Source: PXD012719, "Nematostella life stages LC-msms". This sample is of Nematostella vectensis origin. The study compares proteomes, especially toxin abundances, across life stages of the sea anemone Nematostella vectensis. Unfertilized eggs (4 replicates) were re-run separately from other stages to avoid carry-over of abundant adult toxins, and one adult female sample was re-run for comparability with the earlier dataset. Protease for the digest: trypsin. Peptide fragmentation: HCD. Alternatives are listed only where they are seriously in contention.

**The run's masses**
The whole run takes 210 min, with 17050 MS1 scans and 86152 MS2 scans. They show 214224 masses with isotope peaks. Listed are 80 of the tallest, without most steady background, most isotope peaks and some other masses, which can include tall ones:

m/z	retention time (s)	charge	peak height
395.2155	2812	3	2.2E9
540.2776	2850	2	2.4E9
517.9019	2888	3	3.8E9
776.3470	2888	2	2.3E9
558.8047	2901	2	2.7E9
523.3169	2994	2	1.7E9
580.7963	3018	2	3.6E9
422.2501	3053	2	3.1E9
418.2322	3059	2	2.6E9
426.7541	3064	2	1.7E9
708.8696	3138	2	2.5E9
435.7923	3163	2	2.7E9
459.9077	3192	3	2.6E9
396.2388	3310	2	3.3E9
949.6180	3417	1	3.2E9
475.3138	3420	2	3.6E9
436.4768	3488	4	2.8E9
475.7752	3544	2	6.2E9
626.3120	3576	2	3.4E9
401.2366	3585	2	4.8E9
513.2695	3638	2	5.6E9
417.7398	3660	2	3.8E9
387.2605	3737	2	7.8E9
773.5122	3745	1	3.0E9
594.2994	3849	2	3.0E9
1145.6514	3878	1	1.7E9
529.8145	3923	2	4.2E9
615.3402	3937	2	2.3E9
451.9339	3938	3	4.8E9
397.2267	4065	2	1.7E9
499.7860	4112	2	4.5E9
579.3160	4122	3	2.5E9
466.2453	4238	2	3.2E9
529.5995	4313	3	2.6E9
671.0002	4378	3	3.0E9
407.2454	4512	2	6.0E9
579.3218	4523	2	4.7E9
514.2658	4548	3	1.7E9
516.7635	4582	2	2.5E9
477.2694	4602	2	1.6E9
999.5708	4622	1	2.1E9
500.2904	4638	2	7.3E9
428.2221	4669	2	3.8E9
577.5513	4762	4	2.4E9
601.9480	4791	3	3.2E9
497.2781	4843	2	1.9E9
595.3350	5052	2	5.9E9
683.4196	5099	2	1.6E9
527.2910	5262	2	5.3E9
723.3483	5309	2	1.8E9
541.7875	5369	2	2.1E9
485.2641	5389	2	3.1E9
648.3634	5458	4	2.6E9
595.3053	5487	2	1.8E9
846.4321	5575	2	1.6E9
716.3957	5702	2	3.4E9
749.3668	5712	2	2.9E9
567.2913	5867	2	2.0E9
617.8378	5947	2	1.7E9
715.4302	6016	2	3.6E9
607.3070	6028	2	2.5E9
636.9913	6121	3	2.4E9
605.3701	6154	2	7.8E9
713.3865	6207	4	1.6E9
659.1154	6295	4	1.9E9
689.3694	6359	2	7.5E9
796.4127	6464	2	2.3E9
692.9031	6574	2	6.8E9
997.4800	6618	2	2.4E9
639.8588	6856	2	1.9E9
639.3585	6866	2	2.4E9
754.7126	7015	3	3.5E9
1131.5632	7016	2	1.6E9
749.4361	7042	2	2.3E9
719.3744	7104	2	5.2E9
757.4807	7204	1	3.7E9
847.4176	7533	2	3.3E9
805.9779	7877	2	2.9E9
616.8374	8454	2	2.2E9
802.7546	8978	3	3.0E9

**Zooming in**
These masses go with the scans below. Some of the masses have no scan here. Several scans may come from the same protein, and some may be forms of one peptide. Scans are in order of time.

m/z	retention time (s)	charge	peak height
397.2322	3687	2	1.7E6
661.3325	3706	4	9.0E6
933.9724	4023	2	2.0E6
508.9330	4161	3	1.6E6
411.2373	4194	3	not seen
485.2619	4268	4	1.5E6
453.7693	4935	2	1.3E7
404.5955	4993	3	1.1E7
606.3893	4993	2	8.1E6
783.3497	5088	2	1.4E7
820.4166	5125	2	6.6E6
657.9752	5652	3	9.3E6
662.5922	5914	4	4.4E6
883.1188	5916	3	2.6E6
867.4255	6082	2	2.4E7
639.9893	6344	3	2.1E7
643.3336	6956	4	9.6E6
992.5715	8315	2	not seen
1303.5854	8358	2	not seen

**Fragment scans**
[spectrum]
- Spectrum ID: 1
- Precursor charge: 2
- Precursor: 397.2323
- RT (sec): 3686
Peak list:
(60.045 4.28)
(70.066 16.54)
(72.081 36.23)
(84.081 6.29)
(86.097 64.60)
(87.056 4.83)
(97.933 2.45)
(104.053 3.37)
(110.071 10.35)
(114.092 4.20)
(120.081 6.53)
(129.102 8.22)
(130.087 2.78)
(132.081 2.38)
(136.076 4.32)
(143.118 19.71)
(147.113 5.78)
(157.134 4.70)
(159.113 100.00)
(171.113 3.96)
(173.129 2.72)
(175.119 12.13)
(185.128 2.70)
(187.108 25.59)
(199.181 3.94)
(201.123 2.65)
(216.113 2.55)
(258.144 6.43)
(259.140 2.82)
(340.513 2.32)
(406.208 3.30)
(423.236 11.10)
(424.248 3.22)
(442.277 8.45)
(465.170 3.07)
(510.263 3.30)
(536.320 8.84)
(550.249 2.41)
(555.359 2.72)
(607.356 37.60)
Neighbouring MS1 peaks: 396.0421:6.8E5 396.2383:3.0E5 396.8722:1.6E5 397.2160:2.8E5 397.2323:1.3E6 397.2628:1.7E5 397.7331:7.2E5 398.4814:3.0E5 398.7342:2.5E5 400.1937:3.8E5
Annotation: 60.045 a1+ | 72.081 V immonium | 86.097 L/I immonium | 120.081 F immonium | 143.118 internal-VA-CO | 157.134 internal-AL-CO | 159.113 a2+ | 171.113 internal-VA | 175.119 y1+ | 185.128 internal-AL | 187.108 b2+ | 258.144 b3+ | 259.140 y2-NH3+ | 406.208 y3-NH3+ | 423.236 y3+ | 536.320 y4+ | 607.356 y5+
Possible identities:
  SVALFTR [confident]

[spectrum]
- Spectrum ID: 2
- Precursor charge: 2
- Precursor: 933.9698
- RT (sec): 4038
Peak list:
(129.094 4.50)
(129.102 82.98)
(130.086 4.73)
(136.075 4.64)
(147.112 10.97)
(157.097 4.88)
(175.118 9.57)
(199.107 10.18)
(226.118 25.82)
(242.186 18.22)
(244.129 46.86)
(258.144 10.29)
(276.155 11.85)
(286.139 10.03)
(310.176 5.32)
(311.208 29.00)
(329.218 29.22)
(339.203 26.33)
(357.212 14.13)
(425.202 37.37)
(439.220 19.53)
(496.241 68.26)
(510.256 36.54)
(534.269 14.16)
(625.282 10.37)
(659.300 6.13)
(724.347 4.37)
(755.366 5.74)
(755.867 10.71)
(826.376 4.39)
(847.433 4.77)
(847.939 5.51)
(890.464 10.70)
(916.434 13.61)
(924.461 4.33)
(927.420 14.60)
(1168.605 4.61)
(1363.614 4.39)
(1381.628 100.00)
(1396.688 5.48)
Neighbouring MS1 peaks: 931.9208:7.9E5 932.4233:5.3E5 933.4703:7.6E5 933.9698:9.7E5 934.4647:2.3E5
Annotation: 129.102 a2+ | 130.086 y1-NH3+ | 136.075 Y immonium | 147.112 y1+ | 157.097 b2+ | 226.118 b3-H2O+ | 242.186 y2-H2O+ | 244.129 b3+ | 258.144 internal-GSL | 329.218 a4+ | 339.203 b4-H2O+ | 357.212 b4+ | 534.269 y4+ | 755.366 y12++ | 755.867 y12++ M+1 | 826.376 y6+ | 924.461 parent-H2O++ | 927.420 y7+ | 1363.614 y11-H2O+ | 1381.628 y11+
Possible identities:
  VGSLKPEEVTYENC(cam)LK selected as M+1 [confident]

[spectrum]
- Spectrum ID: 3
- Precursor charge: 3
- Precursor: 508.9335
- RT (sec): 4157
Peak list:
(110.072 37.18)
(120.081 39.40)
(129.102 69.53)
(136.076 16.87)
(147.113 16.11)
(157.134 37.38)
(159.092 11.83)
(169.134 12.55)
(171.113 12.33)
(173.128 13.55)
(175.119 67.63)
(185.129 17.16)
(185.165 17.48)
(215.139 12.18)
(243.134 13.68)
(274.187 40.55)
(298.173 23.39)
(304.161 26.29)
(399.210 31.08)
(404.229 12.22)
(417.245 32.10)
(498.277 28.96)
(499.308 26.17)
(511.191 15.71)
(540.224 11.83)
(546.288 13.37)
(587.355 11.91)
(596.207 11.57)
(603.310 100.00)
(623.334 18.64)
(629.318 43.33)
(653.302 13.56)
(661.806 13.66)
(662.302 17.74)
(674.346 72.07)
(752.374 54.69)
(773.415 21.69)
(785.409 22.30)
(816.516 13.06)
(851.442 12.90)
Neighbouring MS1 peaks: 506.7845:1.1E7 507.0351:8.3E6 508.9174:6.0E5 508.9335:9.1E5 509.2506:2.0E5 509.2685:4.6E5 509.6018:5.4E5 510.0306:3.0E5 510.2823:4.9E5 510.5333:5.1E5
Annotation: 110.072 H immonium | 171.113 internal-VA | 175.119 y1+ | 185.165 a2+ | 215.139 internal-LE-CO | 243.134 internal-LE | 304.161 y2+ | 417.245 y3+ | 540.224 internal-HC(cam)LE | 546.288 y4+ | 603.310 y5+ | 623.334 b5+ | 674.346 y6+ | 752.374 b6+ | 773.415 y7+ | 851.442 b7+
Possible identities:
  VLHC(cam)LEVAGEIER [confident]

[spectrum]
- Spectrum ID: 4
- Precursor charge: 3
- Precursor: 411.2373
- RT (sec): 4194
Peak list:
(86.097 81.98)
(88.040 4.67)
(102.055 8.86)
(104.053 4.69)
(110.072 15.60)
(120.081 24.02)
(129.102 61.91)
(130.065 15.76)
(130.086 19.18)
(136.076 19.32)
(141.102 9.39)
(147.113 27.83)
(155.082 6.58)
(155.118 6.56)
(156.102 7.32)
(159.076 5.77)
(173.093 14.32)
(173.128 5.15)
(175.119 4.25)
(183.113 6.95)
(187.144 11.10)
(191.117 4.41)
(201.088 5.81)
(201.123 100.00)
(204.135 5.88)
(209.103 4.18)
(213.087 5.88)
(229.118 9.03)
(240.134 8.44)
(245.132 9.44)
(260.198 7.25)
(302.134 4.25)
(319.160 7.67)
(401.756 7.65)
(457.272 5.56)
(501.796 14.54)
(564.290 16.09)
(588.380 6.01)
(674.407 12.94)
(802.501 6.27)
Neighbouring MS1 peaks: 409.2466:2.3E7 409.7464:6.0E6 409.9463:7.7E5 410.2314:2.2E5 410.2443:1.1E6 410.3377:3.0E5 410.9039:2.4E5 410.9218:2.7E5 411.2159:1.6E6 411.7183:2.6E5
Annotation: 86.097 L/I immonium | 88.040 a1+ | 102.055 E immonium | 129.102 y1-H2O+ | 130.086 y1-NH3+ | 147.113 y1+ | 173.093 internal-AE-CO | 187.144 y3++ | 201.088 internal-AE | 201.123 a2+ | 229.118 b2+ | 260.198 y2+ | 302.134 internal-TEA | 401.756 y7++ | 457.272 y8-H2O++ | 501.796 y9++ | 674.407 y6+ | 802.501 y7+
Possible identities:
  DIAEKTEALIK selected as M+1 [confident]

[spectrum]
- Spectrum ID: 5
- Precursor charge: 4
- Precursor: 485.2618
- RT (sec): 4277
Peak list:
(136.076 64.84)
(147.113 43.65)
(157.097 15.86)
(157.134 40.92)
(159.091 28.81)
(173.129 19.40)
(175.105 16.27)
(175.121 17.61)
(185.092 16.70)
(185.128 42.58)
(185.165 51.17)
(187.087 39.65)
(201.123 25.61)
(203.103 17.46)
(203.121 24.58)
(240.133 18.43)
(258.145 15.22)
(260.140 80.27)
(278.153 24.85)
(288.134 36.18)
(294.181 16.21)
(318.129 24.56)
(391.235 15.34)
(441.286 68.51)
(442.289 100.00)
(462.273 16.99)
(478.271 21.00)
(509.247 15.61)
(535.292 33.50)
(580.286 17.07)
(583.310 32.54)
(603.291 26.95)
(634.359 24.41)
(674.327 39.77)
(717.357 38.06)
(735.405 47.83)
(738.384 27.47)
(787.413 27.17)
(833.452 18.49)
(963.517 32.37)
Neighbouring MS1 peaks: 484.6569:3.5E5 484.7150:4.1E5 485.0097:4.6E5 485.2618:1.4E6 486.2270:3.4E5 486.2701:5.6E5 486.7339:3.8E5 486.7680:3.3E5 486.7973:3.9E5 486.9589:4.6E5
Annotation: 136.076 Y immonium | 147.113 y1+ | 185.165 a2+ | 294.181 y2+ | 717.357 y12++ | 833.452 y7+
Possible identities:
  VIKYPC(cam)TELTTHVTFK selected as M+1 [likely]

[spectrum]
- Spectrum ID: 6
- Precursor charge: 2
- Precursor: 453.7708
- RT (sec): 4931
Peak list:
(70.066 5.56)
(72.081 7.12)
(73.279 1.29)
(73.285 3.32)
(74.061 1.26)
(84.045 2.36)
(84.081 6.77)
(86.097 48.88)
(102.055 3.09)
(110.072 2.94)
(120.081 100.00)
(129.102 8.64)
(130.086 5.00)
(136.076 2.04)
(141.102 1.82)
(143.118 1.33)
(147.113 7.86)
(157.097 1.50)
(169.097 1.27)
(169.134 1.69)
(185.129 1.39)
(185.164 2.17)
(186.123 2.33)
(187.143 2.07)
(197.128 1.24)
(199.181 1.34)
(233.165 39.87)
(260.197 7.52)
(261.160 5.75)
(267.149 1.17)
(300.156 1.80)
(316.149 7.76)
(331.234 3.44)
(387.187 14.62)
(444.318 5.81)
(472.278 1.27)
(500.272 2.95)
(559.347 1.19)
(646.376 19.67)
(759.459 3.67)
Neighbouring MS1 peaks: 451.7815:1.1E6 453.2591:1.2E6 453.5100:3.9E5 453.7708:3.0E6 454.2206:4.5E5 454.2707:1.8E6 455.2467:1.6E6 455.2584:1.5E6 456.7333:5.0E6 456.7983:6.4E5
Annotation: 84.081 K-NH3 immonium | 86.097 L/I immonium | 120.081 F immonium | 129.102 y1-H2O+ | 130.086 y1-NH3+ | 147.113 y1+ | 185.129 internal-LA | 233.165 a2+ | 260.197 y2+ | 261.160 b2+ | 300.156 internal-DLA | 316.149 internal-LSD | 331.234 y3+ | 387.187 internal-SDLA | 444.318 y4+ | 559.347 y5+ | 646.376 y6+ | 759.459 y7+
Possible identities:
  FLSDLAIK [probable]

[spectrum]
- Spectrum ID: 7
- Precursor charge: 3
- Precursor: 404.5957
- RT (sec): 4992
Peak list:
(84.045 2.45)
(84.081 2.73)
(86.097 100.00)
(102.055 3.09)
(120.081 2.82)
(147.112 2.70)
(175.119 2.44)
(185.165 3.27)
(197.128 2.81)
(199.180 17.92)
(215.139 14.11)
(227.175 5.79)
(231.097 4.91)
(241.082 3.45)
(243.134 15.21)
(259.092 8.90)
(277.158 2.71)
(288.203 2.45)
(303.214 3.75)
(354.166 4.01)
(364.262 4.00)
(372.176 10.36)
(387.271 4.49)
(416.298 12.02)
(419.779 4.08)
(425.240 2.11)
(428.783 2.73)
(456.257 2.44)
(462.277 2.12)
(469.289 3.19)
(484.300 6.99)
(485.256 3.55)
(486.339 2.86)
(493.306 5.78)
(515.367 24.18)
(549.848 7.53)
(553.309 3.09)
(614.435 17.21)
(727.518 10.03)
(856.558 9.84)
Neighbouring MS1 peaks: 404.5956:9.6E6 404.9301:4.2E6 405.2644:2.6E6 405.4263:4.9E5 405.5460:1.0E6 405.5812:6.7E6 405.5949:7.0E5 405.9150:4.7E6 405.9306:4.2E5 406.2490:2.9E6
Annotation: 84.045 E-H2O immonium | 84.081 K-NH3 immonium | 86.097 L/I immonium | 102.055 E immonium | 147.112 y1+ | 199.180 a2+ | 215.139 internal-LE-CO | 227.175 b2+ | 231.097 internal-EE-CO | 241.082 internal-EE-H2O | 243.134 internal-LE | 259.092 internal-EE | 303.214 y2+ | 354.166 internal-LEE-H2O | 364.262 y6++ | 372.176 internal-LEE | 416.298 y3+ | 419.779 y7-H2O++ | 428.783 y7++ | 484.300 y8-H2O++ | 485.256 b4+ | 493.306 y8++ | 515.367 y4+ | 549.848 y9++ | 614.435 y5+ | 727.518 y6+ | 856.558 y7+
Possible identities:
  ILEELVVLRK [confident]

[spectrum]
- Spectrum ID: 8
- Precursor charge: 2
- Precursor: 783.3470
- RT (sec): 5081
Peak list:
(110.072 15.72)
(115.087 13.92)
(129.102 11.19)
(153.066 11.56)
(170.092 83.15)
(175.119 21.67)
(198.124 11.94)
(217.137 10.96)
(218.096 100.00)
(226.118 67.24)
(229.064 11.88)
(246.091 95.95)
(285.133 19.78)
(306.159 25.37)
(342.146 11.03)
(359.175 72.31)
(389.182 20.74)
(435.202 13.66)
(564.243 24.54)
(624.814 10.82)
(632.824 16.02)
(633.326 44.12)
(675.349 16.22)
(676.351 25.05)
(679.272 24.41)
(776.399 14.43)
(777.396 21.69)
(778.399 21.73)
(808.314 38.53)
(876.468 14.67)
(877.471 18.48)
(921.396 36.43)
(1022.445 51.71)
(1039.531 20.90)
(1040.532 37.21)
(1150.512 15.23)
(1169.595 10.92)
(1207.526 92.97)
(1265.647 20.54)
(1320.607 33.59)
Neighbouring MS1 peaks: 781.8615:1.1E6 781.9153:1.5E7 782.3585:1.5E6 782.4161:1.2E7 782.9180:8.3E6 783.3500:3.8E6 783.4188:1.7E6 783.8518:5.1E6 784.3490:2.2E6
Annotation: 175.119 y1+ | 218.096 a2+ | 229.064 b2-NH3+ | 246.091 b2+ | 306.159 y2+ | 342.146 b3-NH3+ | 359.175 b3+ | 435.202 y3+ | 564.243 y4+ | 679.272 y5+ | 808.314 y6+ | 921.396 y7+ | 1022.445 y8+ | 1150.512 y9+ | 1207.526 y10+ | 1320.607 y11+
Possible identities:
  NMLGQTLEDEEMR [confident]

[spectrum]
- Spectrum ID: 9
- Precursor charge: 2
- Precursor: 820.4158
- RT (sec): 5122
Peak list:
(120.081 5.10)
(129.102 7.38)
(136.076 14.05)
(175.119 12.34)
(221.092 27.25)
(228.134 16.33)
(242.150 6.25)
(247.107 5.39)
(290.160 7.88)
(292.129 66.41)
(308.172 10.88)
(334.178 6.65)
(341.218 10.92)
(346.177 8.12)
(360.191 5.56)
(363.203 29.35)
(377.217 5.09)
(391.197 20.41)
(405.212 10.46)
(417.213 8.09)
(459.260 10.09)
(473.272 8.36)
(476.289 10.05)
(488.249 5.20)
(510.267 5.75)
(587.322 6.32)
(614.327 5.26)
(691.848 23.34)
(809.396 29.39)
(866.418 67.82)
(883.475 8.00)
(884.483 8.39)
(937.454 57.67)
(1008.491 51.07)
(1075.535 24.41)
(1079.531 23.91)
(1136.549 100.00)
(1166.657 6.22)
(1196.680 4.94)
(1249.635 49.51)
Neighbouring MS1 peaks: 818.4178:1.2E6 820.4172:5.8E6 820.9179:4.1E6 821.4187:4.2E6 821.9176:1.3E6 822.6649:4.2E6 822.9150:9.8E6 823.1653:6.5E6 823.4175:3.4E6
Annotation: 136.076 Y immonium | 175.119 y1+ | 221.092 b2+ | 228.134 internal-GAV | 242.150 internal-LGA | 292.129 b3+ | 341.218 internal-GAVL | 363.203 a4+ | 391.197 b4+ | 510.267 y4+ | 614.327 b7-H2O+ | 809.396 y7+ | 866.418 y8+ | 937.454 y9+ | 1008.491 y10+ | 1079.531 y11+ | 1136.549 y12+ | 1249.635 y13+
Possible identities:
  YGAVLGAAAGPAMTYAR [confident]

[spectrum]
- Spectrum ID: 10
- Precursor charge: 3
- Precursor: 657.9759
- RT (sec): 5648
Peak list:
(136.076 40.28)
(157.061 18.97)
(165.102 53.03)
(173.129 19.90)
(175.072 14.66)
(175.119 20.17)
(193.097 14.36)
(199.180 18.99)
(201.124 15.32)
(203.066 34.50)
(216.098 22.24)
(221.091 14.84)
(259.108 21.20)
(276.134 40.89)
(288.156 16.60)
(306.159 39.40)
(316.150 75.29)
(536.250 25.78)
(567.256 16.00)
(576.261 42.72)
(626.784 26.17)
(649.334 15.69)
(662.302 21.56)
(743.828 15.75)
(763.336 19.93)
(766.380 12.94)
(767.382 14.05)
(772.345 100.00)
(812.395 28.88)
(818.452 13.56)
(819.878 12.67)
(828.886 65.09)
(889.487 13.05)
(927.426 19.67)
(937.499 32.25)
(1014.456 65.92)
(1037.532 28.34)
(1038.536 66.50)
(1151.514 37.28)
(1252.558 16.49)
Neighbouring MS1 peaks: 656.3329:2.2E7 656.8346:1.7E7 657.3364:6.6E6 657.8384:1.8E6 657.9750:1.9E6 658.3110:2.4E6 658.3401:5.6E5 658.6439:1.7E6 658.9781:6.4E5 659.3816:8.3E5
Annotation: 136.076 Y immonium | 175.072 a2+ | 175.119 y1+ | 193.097 internal-GY-CO | 203.066 b2+ | 221.091 internal-GY | 288.156 a3+ | 306.159 y2+ | 316.150 b3+ | 536.250 y4+ | 567.256 y9-H2O++ | 576.261 y9++ | 626.784 y10++ | 649.334 y5+ | 662.302 b12++ | 743.828 y12++ | 763.336 y13-H2O++ | 772.345 y13++ | 812.395 y6+ | 819.878 y14-H2O++ | 828.886 y14++ | 927.426 y7+ | 1014.456 y8+ | 1151.514 y9+ | 1252.558 y10+
Possible identities:
  SDILGYATHSDYITEMR [confident]

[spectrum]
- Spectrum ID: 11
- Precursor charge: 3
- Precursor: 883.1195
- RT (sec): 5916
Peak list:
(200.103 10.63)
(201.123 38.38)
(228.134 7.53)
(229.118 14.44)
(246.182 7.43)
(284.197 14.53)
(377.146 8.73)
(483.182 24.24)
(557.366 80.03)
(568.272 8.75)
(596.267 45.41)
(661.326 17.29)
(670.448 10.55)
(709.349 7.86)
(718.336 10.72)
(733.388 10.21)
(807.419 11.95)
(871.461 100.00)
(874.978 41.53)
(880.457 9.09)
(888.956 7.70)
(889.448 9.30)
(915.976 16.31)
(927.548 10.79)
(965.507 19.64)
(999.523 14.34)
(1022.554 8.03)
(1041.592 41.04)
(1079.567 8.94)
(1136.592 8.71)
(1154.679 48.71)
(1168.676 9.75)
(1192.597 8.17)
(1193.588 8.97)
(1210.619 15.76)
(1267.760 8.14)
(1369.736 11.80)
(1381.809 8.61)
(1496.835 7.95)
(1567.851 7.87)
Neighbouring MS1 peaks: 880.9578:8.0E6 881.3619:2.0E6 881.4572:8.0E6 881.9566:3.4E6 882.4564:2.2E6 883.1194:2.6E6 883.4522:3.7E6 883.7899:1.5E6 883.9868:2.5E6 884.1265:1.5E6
Annotation: 201.123 a2+ | 229.118 b2+ | 284.197 internal-LVA | 377.146 internal-FDN | 661.326 y6+ | 718.336 b6+ | 871.461 y8+ | 880.457 y15++ | 888.956 b15++ | 915.976 y16++ | 965.507 y17++ | 999.523 y9+ | 1136.592 y20++
Possible identities:
  DIFDNLVAFKENNKQPISAEAQR [probable]
Probable co-eluting peptide: QAADNIINEQIPTLVK (2+), giving 200.103 b2+ | 246.182 y2+ | 557.366 y5+ | 670.448 y6+ | 927.548 y8+ | 1041.592 y9+ | 1154.679 y10+ | 1267.760 y11+ | 1381.809 y12+ | 1496.835 y13+

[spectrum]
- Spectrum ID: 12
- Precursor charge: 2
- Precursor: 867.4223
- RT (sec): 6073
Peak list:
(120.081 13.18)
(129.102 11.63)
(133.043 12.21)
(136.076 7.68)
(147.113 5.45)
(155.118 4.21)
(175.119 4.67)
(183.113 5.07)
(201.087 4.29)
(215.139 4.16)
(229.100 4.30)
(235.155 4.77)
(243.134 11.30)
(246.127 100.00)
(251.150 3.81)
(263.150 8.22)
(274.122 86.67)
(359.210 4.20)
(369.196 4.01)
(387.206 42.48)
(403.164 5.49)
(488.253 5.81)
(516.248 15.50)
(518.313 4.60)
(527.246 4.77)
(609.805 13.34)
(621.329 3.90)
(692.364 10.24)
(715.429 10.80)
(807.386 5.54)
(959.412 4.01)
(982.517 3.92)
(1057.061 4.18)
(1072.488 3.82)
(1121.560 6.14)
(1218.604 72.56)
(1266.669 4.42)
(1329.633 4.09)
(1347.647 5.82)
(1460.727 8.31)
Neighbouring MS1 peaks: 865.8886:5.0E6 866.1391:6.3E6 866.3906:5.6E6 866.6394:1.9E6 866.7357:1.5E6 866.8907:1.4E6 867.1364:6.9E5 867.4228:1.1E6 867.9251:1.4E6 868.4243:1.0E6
Annotation: 129.102 y1-H2O+ | 133.043 a1+ | 147.113 y1+ | 215.139 internal-LE-CO | 243.134 internal-LE | 246.127 a2+ | 274.122 b2+ | 359.210 a3+ | 369.196 b3-H2O+ | 387.206 b3+ | 488.253 a4+ | 516.248 b4+ | 527.246 internal-PGGSID | 609.805 y12++ | 621.329 y5+ | 692.364 y6+ | 807.386 y7+ | 1121.560 y11+ | 1218.604 y12+ | 1329.633 y13-H2O+ | 1347.647 y13+ | 1460.727 y14+
Possible identities:
  C(cam)ILEPGGSIDATEMLK [confident]

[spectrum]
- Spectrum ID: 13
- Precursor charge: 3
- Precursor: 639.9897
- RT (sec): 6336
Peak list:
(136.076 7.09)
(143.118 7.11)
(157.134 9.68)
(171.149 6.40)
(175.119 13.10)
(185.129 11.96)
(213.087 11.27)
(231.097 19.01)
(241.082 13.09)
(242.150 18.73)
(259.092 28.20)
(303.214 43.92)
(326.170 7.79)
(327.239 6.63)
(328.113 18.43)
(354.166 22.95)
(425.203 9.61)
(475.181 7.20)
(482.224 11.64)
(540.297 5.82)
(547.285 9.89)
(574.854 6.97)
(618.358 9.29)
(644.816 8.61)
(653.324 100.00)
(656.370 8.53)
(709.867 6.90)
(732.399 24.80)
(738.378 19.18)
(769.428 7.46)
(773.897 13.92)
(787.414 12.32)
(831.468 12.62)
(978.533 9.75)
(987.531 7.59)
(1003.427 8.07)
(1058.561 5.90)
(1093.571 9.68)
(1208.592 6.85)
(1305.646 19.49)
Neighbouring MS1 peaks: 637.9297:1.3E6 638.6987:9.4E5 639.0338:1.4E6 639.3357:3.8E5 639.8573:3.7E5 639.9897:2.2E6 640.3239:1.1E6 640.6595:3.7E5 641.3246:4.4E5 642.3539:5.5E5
Annotation: 157.134 internal-LA-CO | 175.119 y1+ | 185.129 internal-LA | 213.087 internal-PD | 231.097 a2+ | 241.082 b2-H2O+ | 242.150 internal-LAG | 259.092 b2+ | 303.214 y2+ | 326.170 internal-LPD | 328.113 internal-PDD | 354.166 b3-H2O+ | 425.203 b4-H2O+ | 475.181 internal-PDDF | 482.224 b5-H2O+ | 547.285 y9++ | 618.358 y5+ | 644.816 y11-NH3++ | 653.324 y11++ | 709.867 y12++ | 732.399 y6+ | 738.378 y13++ | 773.897 y14++ | 831.468 y7+ | 978.533 y8+ | 1093.571 y9+ | 1208.592 y10+ | 1305.646 y11+
Possible identities:
  EELAGLPDDFVNSLDKR [confident]

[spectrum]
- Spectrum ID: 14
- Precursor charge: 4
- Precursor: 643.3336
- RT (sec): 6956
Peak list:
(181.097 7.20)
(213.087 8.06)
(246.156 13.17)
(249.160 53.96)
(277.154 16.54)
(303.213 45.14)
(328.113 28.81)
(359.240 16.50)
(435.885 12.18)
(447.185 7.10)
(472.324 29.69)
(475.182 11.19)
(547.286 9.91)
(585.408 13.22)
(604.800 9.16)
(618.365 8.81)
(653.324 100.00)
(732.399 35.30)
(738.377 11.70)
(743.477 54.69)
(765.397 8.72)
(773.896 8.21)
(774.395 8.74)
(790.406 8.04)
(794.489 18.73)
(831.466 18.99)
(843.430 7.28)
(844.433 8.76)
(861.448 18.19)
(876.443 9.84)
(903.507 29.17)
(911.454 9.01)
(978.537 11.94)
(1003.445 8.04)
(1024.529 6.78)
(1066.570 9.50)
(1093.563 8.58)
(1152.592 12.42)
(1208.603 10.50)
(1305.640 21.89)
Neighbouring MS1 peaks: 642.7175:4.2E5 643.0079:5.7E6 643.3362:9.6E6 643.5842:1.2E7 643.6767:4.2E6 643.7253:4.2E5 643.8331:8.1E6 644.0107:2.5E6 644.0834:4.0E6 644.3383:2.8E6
Relative to scan 13, the neutral mass is about 652.36 Da heavier. Recurring here: scan 13's y7+, y8+, y9+, y9++, y11+, y11++, y13++ and y14++. Moved by the same mass: scan 13's b2+ to 911.454 (b7+ here).
Annotation: 213.087 internal-PD | 249.160 a2+ | 277.154 b2+ | 303.213 y2+ | 328.113 internal-PDD | 435.885 y11+++ | 475.182 internal-PDDF | 547.286 y9++ | 604.800 y10++ | 653.324 y11++ | 732.399 y6+ | 738.377 y13++ | 765.397 y20+++ | 773.896 y14++ | 774.395 y14++ M+1 | 831.466 y7+ | 911.454 b7+ | 978.537 y8+ | 1024.529 b8+ | 1093.563 y9+ | 1152.592 b10+ | 1305.640 y11+
Possible identities:
  LYFTKEELAGLPDDFVNSLDKR [confident]

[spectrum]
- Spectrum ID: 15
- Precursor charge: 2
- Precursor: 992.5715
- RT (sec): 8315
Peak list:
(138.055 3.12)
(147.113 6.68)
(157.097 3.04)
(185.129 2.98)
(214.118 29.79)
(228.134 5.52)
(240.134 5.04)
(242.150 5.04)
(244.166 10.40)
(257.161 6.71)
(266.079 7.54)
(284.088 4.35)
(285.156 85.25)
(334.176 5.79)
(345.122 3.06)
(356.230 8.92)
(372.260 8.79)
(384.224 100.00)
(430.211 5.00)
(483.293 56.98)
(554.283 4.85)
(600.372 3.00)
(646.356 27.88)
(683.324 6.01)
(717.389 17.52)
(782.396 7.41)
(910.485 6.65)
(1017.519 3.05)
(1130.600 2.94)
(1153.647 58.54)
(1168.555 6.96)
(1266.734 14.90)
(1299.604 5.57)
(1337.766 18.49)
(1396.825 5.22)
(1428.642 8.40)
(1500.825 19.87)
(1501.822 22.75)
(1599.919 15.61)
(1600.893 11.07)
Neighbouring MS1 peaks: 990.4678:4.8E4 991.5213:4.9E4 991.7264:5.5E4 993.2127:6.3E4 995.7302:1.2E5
Annotation: nothing assigned
Possible identities: no confident match

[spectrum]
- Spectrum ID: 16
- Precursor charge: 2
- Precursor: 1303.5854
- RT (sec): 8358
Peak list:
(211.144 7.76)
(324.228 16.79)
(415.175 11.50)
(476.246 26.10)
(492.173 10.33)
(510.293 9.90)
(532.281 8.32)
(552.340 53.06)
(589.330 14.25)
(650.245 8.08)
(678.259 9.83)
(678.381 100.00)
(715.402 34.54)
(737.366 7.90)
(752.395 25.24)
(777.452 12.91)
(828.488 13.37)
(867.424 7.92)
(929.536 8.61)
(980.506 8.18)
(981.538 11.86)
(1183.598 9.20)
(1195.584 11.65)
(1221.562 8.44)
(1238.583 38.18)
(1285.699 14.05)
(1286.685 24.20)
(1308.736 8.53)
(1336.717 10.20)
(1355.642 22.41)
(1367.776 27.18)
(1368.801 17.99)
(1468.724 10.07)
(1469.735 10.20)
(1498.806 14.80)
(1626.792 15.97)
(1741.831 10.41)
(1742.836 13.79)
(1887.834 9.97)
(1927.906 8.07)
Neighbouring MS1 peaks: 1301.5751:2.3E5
Annotation: 492.173 b4+ | 510.293 y4+ | 678.259 b5+ | 678.381 y6+ | 777.452 y7+ | 981.538 y9+ | 1183.598 y11+ | 1355.642 y13+ | 1468.724 y14+ | 1469.735 y14+ M+1 | 1626.792 y16+ | 1741.831 y17+ | 1742.836 y17+ M+1 | 1927.906 y18+
Possible identities:
  FNDDWWDGTLGDSDGFVPASYIK selected as M+1 [confident]

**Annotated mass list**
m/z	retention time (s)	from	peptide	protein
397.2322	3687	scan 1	SVALFTR	Thymocyte nuclear protein 1 (A7RXH3)
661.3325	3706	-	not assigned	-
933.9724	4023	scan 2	VGSLKPEEVTYENC(cam)LK selected as M+1	Peptidase M3A/M3B catalytic domain-containing protein (A7RJZ8)
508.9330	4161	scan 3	VLHC(cam)LEVAGEIER	Biliverdin reductase catalytic domain-containing protein (A7T143)
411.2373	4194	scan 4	DIAEKTEALIK selected as M+1	Peptidase M3A/M3B catalytic domain-containing protein (A7RJZ8)
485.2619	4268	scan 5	VIKYPC(cam)TELTTHVTFK selected as M+1 (uncertain)	Uncharacterized protein (A7RQZ2), if the peptide is right
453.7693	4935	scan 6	FLSDLAIK	Peptidase M3A/M3B catalytic domain-containing protein (A7RJZ8)
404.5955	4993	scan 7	ILEELVVLRK	Peptidase M3A/M3B catalytic domain-containing protein (A7RJZ8)
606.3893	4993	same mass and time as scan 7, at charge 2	ILEELVVLRK	Peptidase M3A/M3B catalytic domain-containing protein (A7RJZ8)
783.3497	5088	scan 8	NMLGQTLEDEEMR	Uncharacterized protein (A7RQZ2)
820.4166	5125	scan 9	YGAVLGAAAGPAMTYAR	Uncharacterized protein (A7RQZ2)
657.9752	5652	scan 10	SDILGYATHSDYITEMR	Peptidase M3A/M3B catalytic domain-containing protein (A7RJZ8)
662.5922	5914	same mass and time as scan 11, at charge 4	DIFDNLVAFKENNKQPISAEAQR	Peptidase M3A/M3B catalytic domain-containing protein (A7RJZ8)
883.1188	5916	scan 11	DIFDNLVAFKENNKQPISAEAQR	Peptidase M3A/M3B catalytic domain-containing protein (A7RJZ8)
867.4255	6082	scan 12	C(cam)ILEPGGSIDATEMLK	Peptidase M3A/M3B catalytic domain-containing protein (A7RJZ8)
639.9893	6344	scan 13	EELAGLPDDFVNSLDKR	Peptidase M3A/M3B catalytic domain-containing protein (A7RJZ8)
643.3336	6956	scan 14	LYFTKEELAGLPDDFVNSLDKR	Peptidase M3A/M3B catalytic domain-containing protein (A7RJZ8)
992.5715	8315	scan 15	not assigned	-
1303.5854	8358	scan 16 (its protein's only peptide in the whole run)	FNDDWWDGTLGDSDGFVPASYIK selected as M+1	Uncharacterized protein (A7RNI7) (rests on one peptide)

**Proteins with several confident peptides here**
- Scans 2, 4, 6, 7, 10, 11, 12, 13 and 14: 9 peptides of Peptidase M3A/M3B catalytic domain-containing protein (NEMVEDRAFT_v1g178888, A7RJZ8). These scans cover residues 19-29, 38-53, 104-126, 175-196, 241-250, 253-269, 280-287 and 631-646 of its 666 residues.
- Scans 8 and 9: 2 peptides of Uncharacterized protein (NEMVEDRAFT_v1g180953, A7RQZ2). These scans cover residues 8-20 and 75-91 of its 167 residues. Scan 5 may belong here too.